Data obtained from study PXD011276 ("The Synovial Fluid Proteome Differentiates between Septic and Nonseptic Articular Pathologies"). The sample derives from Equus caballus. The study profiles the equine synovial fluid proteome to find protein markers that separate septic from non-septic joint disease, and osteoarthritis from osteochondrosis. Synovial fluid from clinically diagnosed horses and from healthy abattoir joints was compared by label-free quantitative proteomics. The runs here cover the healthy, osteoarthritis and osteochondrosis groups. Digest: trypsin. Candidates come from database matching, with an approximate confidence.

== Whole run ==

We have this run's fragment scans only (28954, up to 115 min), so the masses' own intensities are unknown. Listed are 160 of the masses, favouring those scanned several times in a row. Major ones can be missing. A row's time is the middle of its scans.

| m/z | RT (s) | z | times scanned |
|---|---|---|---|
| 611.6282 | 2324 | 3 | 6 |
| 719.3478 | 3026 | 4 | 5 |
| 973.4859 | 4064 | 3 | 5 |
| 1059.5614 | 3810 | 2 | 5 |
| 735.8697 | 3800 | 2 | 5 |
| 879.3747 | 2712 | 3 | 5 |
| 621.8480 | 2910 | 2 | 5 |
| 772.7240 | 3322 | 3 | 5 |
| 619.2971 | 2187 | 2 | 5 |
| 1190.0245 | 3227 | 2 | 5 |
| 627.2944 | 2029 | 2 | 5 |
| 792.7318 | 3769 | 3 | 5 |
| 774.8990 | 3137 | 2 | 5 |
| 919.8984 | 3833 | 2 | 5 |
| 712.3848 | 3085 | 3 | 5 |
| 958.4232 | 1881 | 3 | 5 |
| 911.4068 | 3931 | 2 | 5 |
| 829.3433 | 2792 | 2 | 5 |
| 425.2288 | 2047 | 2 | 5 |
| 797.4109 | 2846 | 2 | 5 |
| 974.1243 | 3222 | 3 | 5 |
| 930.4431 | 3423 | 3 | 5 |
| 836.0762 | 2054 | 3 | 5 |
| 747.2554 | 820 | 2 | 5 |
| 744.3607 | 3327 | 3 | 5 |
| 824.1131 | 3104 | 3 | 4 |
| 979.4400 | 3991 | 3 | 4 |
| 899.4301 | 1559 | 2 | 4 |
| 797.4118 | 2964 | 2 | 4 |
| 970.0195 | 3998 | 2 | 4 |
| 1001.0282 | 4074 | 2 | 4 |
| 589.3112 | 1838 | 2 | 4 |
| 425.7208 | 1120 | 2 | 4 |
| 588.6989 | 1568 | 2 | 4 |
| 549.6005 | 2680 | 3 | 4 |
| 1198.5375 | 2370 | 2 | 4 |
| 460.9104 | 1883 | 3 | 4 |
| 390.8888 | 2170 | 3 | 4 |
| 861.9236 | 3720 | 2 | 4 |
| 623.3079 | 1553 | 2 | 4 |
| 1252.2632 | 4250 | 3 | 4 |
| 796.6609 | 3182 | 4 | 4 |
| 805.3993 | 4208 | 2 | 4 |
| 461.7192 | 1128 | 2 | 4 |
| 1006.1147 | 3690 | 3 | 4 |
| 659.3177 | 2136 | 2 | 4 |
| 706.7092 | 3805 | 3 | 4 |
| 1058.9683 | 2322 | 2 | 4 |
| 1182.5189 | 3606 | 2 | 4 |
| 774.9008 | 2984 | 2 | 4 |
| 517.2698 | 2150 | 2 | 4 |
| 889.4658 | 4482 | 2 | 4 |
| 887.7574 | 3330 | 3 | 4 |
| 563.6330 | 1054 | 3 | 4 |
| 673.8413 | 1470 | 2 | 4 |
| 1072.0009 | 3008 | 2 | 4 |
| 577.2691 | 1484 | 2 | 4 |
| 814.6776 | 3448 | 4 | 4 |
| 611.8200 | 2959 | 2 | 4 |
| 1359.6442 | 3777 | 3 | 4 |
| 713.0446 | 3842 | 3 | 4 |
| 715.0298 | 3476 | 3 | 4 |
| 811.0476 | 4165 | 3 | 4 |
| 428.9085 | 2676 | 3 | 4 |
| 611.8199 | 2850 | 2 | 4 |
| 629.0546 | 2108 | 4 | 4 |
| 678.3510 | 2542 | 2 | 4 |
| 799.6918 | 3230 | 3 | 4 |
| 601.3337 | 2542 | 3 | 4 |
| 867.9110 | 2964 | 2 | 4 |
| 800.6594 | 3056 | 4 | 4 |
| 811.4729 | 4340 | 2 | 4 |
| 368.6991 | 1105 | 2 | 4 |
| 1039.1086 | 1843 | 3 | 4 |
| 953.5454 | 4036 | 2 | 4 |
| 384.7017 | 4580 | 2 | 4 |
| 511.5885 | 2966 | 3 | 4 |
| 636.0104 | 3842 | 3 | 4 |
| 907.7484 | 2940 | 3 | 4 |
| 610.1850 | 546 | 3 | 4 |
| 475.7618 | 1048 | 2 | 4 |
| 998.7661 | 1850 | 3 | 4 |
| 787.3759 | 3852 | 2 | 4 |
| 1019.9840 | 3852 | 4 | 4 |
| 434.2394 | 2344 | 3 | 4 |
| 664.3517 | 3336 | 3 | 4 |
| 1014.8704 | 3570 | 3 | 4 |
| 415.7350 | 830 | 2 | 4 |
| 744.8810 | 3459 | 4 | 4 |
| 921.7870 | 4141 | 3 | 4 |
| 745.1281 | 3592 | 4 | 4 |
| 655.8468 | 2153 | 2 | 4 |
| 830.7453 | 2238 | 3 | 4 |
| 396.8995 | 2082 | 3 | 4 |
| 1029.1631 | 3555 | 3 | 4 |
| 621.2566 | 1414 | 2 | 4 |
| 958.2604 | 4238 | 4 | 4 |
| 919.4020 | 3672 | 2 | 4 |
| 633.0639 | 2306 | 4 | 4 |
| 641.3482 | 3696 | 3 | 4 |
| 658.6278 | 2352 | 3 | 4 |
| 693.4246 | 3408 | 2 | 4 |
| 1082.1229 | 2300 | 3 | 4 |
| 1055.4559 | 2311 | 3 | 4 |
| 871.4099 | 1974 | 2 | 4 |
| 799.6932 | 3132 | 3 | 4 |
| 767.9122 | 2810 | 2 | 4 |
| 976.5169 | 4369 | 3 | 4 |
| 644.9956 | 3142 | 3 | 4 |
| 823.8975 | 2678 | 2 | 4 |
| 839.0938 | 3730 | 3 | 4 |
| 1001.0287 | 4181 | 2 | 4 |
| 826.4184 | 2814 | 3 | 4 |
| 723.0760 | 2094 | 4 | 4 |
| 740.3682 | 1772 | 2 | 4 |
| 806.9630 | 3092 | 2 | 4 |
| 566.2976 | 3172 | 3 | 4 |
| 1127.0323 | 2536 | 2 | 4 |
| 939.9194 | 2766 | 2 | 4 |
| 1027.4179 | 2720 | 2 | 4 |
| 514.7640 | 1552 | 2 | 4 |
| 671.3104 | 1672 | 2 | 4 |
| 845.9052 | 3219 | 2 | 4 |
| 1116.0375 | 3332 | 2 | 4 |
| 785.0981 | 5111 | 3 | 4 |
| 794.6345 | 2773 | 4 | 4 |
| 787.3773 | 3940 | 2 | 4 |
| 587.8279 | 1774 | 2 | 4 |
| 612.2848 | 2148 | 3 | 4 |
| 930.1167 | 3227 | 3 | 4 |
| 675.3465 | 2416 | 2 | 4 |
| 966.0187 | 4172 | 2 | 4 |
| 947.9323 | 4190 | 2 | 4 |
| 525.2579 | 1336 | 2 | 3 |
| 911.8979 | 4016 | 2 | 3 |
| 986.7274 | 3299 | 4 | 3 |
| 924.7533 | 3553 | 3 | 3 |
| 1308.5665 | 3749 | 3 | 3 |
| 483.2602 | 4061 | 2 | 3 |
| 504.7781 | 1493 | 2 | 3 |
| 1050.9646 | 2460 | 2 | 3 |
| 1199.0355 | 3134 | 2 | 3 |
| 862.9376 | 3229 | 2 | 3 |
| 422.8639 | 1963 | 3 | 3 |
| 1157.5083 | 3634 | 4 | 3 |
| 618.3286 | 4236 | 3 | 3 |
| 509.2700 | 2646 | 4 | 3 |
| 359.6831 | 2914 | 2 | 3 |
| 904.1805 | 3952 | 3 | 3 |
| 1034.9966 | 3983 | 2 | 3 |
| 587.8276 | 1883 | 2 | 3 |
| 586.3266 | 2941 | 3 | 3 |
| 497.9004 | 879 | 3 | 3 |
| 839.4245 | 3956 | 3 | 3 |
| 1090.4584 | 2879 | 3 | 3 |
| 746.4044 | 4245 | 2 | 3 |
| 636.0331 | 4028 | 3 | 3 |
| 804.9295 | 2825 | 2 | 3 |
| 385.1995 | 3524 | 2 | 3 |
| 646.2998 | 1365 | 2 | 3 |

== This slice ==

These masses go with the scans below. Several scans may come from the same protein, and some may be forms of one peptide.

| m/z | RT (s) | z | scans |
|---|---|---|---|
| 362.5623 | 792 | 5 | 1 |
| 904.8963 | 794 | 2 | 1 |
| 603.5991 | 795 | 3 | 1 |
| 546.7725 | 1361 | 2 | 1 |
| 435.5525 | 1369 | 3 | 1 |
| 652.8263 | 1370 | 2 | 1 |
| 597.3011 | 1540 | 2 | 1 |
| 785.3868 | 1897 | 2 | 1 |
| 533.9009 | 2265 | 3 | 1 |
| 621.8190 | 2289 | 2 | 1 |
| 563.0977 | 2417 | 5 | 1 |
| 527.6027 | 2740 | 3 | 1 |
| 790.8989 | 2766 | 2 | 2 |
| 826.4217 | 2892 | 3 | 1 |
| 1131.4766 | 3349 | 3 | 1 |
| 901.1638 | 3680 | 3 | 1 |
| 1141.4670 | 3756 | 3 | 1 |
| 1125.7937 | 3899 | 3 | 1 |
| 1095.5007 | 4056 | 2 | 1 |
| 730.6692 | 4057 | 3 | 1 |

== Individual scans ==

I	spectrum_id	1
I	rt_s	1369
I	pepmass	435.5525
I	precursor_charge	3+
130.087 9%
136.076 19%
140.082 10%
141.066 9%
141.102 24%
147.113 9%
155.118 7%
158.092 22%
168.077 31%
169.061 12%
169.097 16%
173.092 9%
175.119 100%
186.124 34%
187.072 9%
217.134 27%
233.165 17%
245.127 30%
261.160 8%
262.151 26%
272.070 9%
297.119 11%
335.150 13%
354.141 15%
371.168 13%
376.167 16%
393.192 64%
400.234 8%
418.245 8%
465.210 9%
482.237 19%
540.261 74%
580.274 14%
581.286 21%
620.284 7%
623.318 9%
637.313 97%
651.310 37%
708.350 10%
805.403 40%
Leading candidate: QGEGKPAPFMSR - 0.99
Peak annotations: 141.102 = internal PA-CO; 158.092 = a2; 168.077 = b2-H2O; 169.061 = b2-NH3; 169.097 = internal PA; 175.119 = y1; 186.124 = internal GK; 187.072 = internal GE; 245.127 = y2-NH3; 262.151 = y2; 297.119 = b3-H2O; 354.141 = b4-H2O; 376.167 = y3-NH3; 393.192 = y3; 482.237 = b5-H2O; 540.261 = y4; 580.274 = b6-NH3; 620.284 = y5-NH3; 637.313 = y5; 651.310 = b7-NH3; 708.350 = y6; 805.403 = y7

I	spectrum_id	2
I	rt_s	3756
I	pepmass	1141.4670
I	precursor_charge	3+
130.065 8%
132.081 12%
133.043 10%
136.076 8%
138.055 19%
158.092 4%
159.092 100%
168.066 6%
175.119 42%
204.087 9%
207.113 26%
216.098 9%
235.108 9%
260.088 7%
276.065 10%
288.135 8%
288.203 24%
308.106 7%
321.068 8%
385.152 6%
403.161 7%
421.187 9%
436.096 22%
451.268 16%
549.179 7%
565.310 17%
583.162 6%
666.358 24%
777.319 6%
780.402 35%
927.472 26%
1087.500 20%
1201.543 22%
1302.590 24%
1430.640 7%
Leading candidate: SFWTDSAFC(cam)C(cam)DLNSGDEQTNC(cam)FNTNYLR - 0.90
Peak annotations: 133.043 = immonium C(cam); 136.076 = immonium Y; 158.092 = y1-NH3; 159.092 = immonium W; 175.119 = y1; 207.113 = a2; 216.098 = internal TN; 235.108 = b2; 260.088 = internal SGD; 276.065 = internal C(cam)D; 288.135 = internal WT; 288.203 = y2; 308.106 = internal FC(cam); 321.068 = internal C(cam)C(cam); 385.152 = internal WTD-H2O; 403.161 = internal WTD; 421.187 = b3; 436.096 = internal C(cam)C(cam)D; 451.268 = y3; 549.179 = internal C(cam)C(cam)DL; 565.310 = y4; 583.162 = internal FC(cam)C(cam)D; 666.358 = y5; 777.319 = b7-H2O; 780.402 = y6; 927.472 = y7; 1087.500 = y8; 1201.543 = y9; 1302.590 = y10; 1430.640 = y11

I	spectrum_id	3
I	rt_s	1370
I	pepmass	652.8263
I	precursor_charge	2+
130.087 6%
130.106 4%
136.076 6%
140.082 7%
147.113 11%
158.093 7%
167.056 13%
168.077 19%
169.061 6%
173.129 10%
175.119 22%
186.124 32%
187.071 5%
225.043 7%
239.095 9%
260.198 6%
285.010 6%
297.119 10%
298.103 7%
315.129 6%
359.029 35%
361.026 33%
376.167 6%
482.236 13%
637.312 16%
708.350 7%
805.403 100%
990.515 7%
The same neutral mass as scan 1, at another charge and at about the same time. The peaks in common include that scan's y1, y5, y6 and y7.
Leading candidate: QGEGKPAPFMSR - 0.90
Peak annotations: 158.093 = a2; 168.077 = b2-H2O; 169.061 = b2-NH3; 175.119 = y1; 186.124 = internal GK; 187.071 = internal GE; 297.119 = b3-H2O; 298.103 = b3-NH3; 315.129 = b3; 376.167 = y3-NH3; 482.236 = b5-H2O; 637.312 = y5; 708.350 = y6; 805.403 = y7; 990.515 = y9

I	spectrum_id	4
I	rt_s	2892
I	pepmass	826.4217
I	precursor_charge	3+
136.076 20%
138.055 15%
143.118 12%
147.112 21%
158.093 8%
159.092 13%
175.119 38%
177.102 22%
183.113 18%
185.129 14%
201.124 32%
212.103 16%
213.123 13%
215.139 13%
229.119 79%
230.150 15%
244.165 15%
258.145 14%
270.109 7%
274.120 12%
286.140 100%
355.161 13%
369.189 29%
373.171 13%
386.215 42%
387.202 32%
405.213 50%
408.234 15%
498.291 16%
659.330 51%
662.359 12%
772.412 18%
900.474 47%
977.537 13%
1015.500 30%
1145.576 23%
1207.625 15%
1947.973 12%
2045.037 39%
Leading candidate: LDGFPPGRPSPNNLDQIC(cam)LPNR - 0.90
Peak annotations: 158.093 = y1-NH3; 175.119 = y1; 201.124 = a2; 212.103 = internal PN; 229.119 = b2; 258.145 = a3; 274.120 = internal IC(cam); 286.140 = b3; 369.189 = y3-NH3; 386.215 = y3; 408.234 = internal PPGR; 659.330 = y5; 772.412 = y6; 900.474 = y7; 1015.500 = y8; 1947.973 = y17; 2045.037 = y18

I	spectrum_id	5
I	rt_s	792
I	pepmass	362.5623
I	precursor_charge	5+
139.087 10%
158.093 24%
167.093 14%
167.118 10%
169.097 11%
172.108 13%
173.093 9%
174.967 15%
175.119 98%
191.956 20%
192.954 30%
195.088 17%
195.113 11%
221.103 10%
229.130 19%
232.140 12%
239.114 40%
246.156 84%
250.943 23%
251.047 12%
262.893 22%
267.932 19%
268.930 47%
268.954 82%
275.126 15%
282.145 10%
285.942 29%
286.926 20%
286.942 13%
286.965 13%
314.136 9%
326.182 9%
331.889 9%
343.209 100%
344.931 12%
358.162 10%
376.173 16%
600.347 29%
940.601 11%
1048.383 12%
Leading candidate: THHHSC(cam)C(cam)QHPPSPAR - 0.90
Peak annotations: 158.093 = y1-NH3; 167.118 = internal PP-CO; 169.097 = internal PA; 172.108 = y3++; 175.119 = y1; 195.113 = internal PP; 221.103 = b2-H2O; 229.130 = y2-NH3; 239.114 = b2; 246.156 = y2; 275.126 = internal HH; 282.145 = internal PPS; 326.182 = y3-NH3; 343.209 = y3; 358.162 = b3-H2O; 376.173 = b3; 1048.383 = b8

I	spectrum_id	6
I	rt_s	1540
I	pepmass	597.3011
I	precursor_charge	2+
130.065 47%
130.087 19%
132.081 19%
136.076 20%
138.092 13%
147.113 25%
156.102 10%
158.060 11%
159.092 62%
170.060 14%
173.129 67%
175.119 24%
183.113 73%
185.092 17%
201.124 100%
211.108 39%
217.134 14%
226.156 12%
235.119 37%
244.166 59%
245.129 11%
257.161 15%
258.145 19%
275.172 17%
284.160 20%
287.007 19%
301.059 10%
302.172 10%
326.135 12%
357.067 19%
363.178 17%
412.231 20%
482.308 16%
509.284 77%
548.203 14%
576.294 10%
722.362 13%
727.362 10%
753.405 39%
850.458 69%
Leading candidate: EVDPPFPHQK - 0.99
Peak annotations: 130.087 = y1-NH3; 147.113 = y1; 201.124 = a2; 211.108 = b2-H2O; 257.161 = y2-H2O; 258.145 = y2-NH3; 275.172 = y2; 326.135 = b3-H2O; 363.178 = internal PHQ; 412.231 = y3; 509.284 = y4; 576.294 = internal PPFPH; 753.405 = y6; 850.458 = y7

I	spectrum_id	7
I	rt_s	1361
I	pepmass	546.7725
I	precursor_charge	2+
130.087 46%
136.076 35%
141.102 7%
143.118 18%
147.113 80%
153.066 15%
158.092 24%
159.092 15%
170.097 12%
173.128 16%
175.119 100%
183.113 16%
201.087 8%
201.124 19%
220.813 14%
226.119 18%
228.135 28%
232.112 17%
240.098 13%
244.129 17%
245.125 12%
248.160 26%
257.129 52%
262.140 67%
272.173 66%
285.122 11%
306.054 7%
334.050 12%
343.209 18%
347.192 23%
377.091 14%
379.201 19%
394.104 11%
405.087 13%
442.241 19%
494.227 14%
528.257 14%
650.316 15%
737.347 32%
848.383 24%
Leading candidate: GAVQSGVDMTK - 0.99
Peak annotations: 130.087 = y1-NH3; 147.113 = y1; 226.119 = internal SGV-H2O; 228.135 = b3; 244.129 = internal SGV; 248.160 = y2; 379.201 = y3; 494.227 = y4; 650.316 = y6; 737.347 = y7; 848.383 = y8-NH3

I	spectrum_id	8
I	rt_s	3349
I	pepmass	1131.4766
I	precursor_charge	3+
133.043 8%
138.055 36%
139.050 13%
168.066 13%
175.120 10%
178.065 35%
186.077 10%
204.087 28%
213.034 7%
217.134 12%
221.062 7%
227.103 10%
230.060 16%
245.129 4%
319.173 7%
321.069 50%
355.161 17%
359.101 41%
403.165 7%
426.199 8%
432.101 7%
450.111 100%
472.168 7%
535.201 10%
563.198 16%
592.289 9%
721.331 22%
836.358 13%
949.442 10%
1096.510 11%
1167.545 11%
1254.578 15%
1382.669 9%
Leading candidate: C(cam)C(cam)ELPFPEQAC(cam)C(cam)AEEEKSAFIDELC(cam)GSR - 0.90
Peak annotations: 133.043 = a1; 175.120 = y1; 217.134 = internal PF-CO; 227.103 = internal PE; 245.129 = internal PF; 319.173 = y3; 321.069 = b2; 355.161 = internal PEQ; 403.165 = internal C(cam)EL; 426.199 = internal PEQA; 432.101 = b3-H2O; 450.111 = b3; 535.201 = a4; 563.198 = b4; 592.289 = y5; 721.331 = y6; 836.358 = y7; 949.442 = y8; 1096.510 = y9; 1167.545 = y10; 1254.578 = y11; 1382.669 = y12

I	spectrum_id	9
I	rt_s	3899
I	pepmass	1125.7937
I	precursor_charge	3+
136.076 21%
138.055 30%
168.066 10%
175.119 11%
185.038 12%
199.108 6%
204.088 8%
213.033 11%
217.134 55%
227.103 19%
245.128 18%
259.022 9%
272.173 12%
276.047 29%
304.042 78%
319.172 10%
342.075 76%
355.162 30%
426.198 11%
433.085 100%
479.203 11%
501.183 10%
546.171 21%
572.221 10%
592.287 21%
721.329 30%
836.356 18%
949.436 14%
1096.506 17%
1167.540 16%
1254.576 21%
Leading candidate: C(pyrocam)C(cam)ELPFPEQAC(cam)C(cam)AEEEKSAFIDELC(cam)GSR - 0.40
Peak annotations: 175.119 = y1; 199.108 = internal PE-CO; 217.134 = internal PF-CO; 227.103 = internal PE; 245.128 = internal PF; 276.047 = a2; 304.042 = b2; 319.172 = y3; 355.162 = internal PEQ; 426.198 = internal PEQA; 433.085 = b3; 479.203 = y4; 546.171 = b4; 592.287 = y5; 721.329 = y6; 836.356 = y7; 949.436 = y8; 1096.506 = y9; 1167.540 = y10; 1254.576 = y11

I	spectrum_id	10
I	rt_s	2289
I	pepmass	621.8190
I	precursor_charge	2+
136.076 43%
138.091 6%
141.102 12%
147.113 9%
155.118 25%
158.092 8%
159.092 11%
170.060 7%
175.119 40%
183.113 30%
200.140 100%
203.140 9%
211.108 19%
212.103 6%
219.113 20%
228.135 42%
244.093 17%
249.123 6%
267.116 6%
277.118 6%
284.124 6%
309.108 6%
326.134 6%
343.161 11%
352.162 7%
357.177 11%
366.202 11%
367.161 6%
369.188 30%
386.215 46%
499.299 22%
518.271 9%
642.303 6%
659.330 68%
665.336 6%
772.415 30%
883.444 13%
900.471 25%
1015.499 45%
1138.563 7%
Against scan 4, the neutral mass is about 1234.62 Da lighter. The peaks in common include scan 4's y1, y3, y5, y6, y7 and y8.
Leading candidate: NLDQIC(cam)LPNR - 0.99
Peak annotations: 158.092 = y1-NH3; 175.119 = y1; 200.140 = a2; 211.108 = b2-NH3; 212.103 = internal PN; 228.135 = b2; 244.093 = internal DQ; 326.134 = b3-NH3; 343.161 = b3; 357.177 = internal LDQ; 369.188 = y3-NH3; 386.215 = y3; 499.299 = y4; 642.303 = y5-NH3; 659.330 = y5; 772.415 = y6; 883.444 = y7-NH3; 900.471 = y7; 1015.499 = y8

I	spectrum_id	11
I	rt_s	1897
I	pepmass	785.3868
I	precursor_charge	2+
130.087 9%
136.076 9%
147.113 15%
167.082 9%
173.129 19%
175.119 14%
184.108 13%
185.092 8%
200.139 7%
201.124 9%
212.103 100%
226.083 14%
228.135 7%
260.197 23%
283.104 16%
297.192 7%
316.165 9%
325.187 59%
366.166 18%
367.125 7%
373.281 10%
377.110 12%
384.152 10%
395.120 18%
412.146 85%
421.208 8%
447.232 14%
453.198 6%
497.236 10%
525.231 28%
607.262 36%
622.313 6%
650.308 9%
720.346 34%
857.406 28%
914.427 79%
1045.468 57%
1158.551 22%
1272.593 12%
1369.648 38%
Leading candidate: VTPNLMGHLC(cam)GNTR - 0.99
Peak annotations: 173.129 = a2; 175.119 = y1; 184.108 = internal PN-CO; 200.139 = internal NL-CO; 201.124 = b2; 212.103 = internal PN; 228.135 = internal NL; 325.187 = internal PNL; 447.232 = y4; 607.262 = y5; 650.308 = internal PNLMGH; 720.346 = y6; 857.406 = y7; 914.427 = y8; 1045.468 = y9; 1158.551 = y10; 1272.593 = y11; 1369.648 = y12

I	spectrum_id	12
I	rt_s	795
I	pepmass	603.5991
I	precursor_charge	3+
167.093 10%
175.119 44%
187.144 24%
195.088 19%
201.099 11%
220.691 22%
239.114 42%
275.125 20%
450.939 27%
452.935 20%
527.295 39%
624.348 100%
Leading candidate: THHHSC(cam)C(cam)QHPPSPAR - 0.90
Peak annotations: 175.119 = y1; 239.114 = b2; 275.125 = internal HH; 527.295 = y5; 624.348 = y6

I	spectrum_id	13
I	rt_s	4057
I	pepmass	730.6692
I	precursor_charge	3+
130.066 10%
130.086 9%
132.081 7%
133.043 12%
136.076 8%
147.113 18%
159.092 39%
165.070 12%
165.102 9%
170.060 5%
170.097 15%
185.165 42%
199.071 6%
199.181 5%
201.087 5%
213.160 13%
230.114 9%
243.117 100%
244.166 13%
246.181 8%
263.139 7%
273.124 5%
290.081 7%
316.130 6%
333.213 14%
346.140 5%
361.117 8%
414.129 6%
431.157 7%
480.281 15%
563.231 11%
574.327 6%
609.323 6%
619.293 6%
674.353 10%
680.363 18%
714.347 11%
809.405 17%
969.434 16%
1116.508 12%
Leading candidate: LVWEDAMTQFC(cam)EAEFSVK - 0.99
Peak annotations: 130.086 = y1-NH3; 133.043 = immonium C(cam); 147.113 = y1; 159.092 = immonium W; 185.165 = a2; 201.087 = internal EA; 213.160 = b2; 230.114 = internal TQ; 246.181 = y2; 290.081 = internal C(cam)E; 316.130 = internal WE; 333.213 = y3; 361.117 = internal C(cam)EA; 431.157 = internal WED; 480.281 = y4; 609.323 = y5; 680.363 = y6; 714.347 = b6; 809.405 = y7; 969.434 = y8; 1116.508 = y9

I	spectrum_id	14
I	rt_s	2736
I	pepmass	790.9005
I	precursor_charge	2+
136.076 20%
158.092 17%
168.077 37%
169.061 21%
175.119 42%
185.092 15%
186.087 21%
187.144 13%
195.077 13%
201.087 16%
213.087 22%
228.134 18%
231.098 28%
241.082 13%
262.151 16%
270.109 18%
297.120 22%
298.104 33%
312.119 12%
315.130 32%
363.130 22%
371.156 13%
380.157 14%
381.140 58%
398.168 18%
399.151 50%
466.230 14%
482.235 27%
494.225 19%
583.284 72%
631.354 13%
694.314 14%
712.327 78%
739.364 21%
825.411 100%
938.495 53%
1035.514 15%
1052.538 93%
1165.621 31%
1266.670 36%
Leading candidate: QGETLNLLETGYSR - 0.99
Peak annotations: 136.076 = immonium Y; 158.092 = a2; 168.077 = b2-H2O; 169.061 = b2-NH3; 175.119 = y1; 186.087 = b2; 213.087 = internal ET-H2O; 228.134 = internal LN; 231.098 = internal ET; 262.151 = y2; 297.120 = b3-H2O; 298.104 = b3-NH3; 315.130 = b3; 398.168 = b4-H2O; 399.151 = b4-NH3; 482.235 = y4; 583.284 = y5; 694.314 = y6-H2O; 712.327 = y6; 739.364 = b7-NH3; 825.411 = y7; 938.495 = y8; 1035.514 = y9-NH3; 1052.538 = y9; 1165.621 = y10; 1266.670 = y11

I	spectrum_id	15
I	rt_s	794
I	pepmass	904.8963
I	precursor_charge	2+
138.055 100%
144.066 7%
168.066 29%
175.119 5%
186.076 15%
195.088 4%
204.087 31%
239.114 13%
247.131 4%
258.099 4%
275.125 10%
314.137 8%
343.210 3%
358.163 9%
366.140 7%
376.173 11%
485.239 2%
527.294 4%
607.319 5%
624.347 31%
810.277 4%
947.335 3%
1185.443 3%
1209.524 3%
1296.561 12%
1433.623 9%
Same neutral mass as scan 12, in a different charge state and at about the same time. Recurring here: that scan's b2, y1, y5 and y6.
Leading candidate: THHHSC(cam)C(cam)QHPPSPAR - 0.99
Peak annotations: 175.119 = y1; 239.114 = b2; 343.210 = y3; 358.163 = b3-H2O; 376.173 = b3; 527.294 = y5; 607.319 = y6-NH3; 624.347 = y6; 1185.443 = b9; 1209.524 = y10; 1296.561 = y11; 1433.623 = y12

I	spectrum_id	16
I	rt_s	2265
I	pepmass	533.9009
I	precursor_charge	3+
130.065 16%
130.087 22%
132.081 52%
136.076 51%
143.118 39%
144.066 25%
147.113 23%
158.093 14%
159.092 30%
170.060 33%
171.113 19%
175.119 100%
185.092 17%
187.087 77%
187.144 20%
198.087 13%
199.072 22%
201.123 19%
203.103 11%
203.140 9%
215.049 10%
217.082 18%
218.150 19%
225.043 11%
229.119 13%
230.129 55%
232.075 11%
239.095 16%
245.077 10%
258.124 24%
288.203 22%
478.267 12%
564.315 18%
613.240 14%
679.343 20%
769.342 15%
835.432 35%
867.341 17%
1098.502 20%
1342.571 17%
Leading candidate: AWEDTLDRYC(cam)DR - 0.90
Peak annotations: 136.076 = immonium Y; 158.093 = y1-NH3; 159.092 = immonium W; 175.119 = y1; 230.129 = a2; 258.124 = b2; 613.240 = y4; 769.342 = y5; 867.341 = y6-NH3; 1098.502 = y8; 1342.571 = y10

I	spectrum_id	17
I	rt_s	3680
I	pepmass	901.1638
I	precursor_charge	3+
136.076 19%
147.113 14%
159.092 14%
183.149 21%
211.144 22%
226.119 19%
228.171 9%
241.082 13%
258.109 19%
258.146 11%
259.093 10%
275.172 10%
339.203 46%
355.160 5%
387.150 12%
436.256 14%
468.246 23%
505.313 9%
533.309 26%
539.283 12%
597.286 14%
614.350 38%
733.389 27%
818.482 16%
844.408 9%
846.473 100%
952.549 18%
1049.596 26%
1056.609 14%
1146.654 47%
Leading candidate: PPLPQEAIPLQEELPPPQLPLEQK - 0.90
Peak annotations: 147.113 = y1; 183.149 = internal PL-CO; 211.144 = internal PL; 226.119 = internal PQ; 241.082 = internal EE-H2O; 258.109 = internal QE; 258.146 = y2-NH3; 259.093 = internal EE; 275.172 = y2; 339.203 = internal LPQ; 355.160 = internal PQE; 387.150 = internal QEE; 436.256 = internal PLPQ; 468.246 = internal LPQE; 505.313 = a5; 533.309 = b5; 539.283 = internal PQEAI; 597.286 = internal PLQEE; 614.350 = y5; 733.389 = b7; 818.482 = a8; 846.473 = b8; 952.549 = y8; 1049.596 = y9; 1056.609 = b10; 1146.654 = y10

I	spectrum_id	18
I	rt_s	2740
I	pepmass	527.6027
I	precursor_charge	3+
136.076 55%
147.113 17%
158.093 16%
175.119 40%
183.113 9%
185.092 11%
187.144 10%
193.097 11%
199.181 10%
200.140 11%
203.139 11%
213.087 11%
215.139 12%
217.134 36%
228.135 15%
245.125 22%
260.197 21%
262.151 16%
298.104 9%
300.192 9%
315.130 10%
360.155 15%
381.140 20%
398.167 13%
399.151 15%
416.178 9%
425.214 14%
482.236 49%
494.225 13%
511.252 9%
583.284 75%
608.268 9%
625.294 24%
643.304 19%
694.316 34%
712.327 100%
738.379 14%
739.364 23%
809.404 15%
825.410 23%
The same neutral mass as scan 14, at another charge and at about the same time. Recurring here: scan 14's b3, y1, y2, y4, y5, y6 and y7.
Leading candidate: QGETLNLLETGYSR - 0.99
Peak annotations: 136.076 = immonium Y; 158.093 = a2; 175.119 = y1; 187.144 = internal TL-CO; 200.140 = internal LN-CO; 215.139 = internal TL; 228.135 = internal LN; 245.125 = y2-NH3; 262.151 = y2; 298.104 = b3-NH3; 315.130 = b3; 398.167 = b4-H2O; 399.151 = b4-NH3; 416.178 = b4; 425.214 = y3; 482.236 = y4; 511.252 = b5-H2O; 583.284 = y5; 625.294 = b6-H2O; 643.304 = b6; 694.316 = y6-H2O; 712.327 = y6; 738.379 = b7-H2O; 739.364 = b7-NH3; 825.410 = y7

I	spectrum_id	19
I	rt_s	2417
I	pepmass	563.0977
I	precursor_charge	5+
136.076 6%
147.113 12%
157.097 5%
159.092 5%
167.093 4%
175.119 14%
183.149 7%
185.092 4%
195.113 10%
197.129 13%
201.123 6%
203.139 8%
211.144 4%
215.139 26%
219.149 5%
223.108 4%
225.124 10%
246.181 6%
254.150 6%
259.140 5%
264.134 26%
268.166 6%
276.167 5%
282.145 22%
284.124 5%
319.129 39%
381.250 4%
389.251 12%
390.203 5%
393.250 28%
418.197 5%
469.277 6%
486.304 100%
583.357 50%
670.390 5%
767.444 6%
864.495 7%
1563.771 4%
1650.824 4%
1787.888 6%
Leading candidate: ELGPEQLTHHLQEVGHAAPPSPPLTR - 0.90
Peak annotations: 157.097 = internal VG; 175.119 = y1; 183.149 = internal PL-CO; 185.092 = internal PS; 195.113 = internal PP; 211.144 = internal PL; 215.139 = a2; 225.124 = b2-H2O; 259.140 = y2-NH3; 268.166 = internal LGP; 276.167 = y2; 282.145 = b3-H2O; 284.124 = internal GPE; 389.251 = y3; 469.277 = y4-NH3; 486.304 = y4; 583.357 = y5; 670.390 = y6; 767.444 = y7; 864.495 = y8; 1650.824 = b15-H2O; 1787.888 = b16-H2O

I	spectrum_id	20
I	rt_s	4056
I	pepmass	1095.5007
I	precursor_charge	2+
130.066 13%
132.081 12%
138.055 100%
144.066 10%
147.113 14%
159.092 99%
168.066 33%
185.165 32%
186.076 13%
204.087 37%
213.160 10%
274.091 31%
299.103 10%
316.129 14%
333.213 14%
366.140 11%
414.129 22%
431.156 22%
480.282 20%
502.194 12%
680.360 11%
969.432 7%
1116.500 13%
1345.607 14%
The same neutral mass as scan 13, at another charge and at about the same time. Shared peaks include that scan's b2, y1, y3, y4, y6, y8 and y9.
Leading candidate: LVWEDAMTQFC(cam)EAEFSVK - 0.90
Peak annotations: 147.113 = y1; 159.092 = immonium W; 185.165 = a2; 213.160 = b2; 316.129 = internal WE; 333.213 = y3; 431.156 = internal WED; 480.282 = y4; 502.194 = internal WEDA; 680.360 = y6; 969.432 = y8; 1116.500 = y9; 1345.607 = y11

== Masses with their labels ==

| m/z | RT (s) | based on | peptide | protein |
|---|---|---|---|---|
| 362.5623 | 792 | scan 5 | THHHSC(cam)C(cam)QHPPSPAR | ECM1 |
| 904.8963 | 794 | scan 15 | THHHSC(cam)C(cam)QHPPSPAR | ECM1 |
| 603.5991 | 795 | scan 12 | THHHSC(cam)C(cam)QHPPSPAR | ECM1 |
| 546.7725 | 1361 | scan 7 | GAVQSGVDMTK | PLIN3 |
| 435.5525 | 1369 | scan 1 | QGEGKPAPFMSR | ECM1 |
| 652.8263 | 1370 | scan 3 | QGEGKPAPFMSR | ECM1 |
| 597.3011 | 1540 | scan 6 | EVDPPFPHQK | ECM1 |
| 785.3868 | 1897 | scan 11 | VTPNLMGHLC(cam)GNTR | ECM1 |
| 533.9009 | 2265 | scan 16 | AWEDTLDRYC(cam)DR | ECM1 |
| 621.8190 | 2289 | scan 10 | NLDQIC(cam)LPNR | ECM1 |
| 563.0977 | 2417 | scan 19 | ELGPEQLTHHLQEVGHAAPPSPPLTR | ECM1 |
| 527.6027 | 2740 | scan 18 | QGETLNLLETGYSR | ECM1 |
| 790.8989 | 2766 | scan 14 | QGETLNLLETGYSR | ECM1 |
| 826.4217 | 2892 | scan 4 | LDGFPPGRPSPNNLDQIC(cam)LPNR | ECM1 |
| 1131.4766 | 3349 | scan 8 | C(cam)C(cam)ELPFPEQAC(cam)C(cam)AEEEKSAFIDELC(cam)GSR | ECM1 |
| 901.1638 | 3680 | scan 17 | PPLPQEAIPLQEELPPPQLPLEQK | ECM1 |
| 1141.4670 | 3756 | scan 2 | SFWTDSAFC(cam)C(cam)DLNSGDEQTNC(cam)FNTNYLR | ECM1 |
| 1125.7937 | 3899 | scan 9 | C(pyrocam)C(cam)ELPFPEQAC(cam)C(cam)AEEEKSAFIDELC(cam)GSR (only a guess) | ECM1, if the peptide is right |
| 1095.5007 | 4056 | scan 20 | LVWEDAMTQFC(cam)EAEFSVK | ECM1 |
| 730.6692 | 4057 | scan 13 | LVWEDAMTQFC(cam)EAEFSVK | ECM1 |

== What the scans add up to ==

- Scans 1, 2, 3, 4, 5, 6, 8, 10, 11, 12, 13, 14, 15, 16, 17, 18, 19 and 20: 13 peptides of Extracellular matrix protein 1 (ECM1, F6QYS3). These scans cover residues 32-57, 107-140, 148-159, 186-207, 228-241, 257-274, 383-394, 400-414, 439-452, 471-498 and 500-527 of its 562 residues. Scan 9 may belong here too.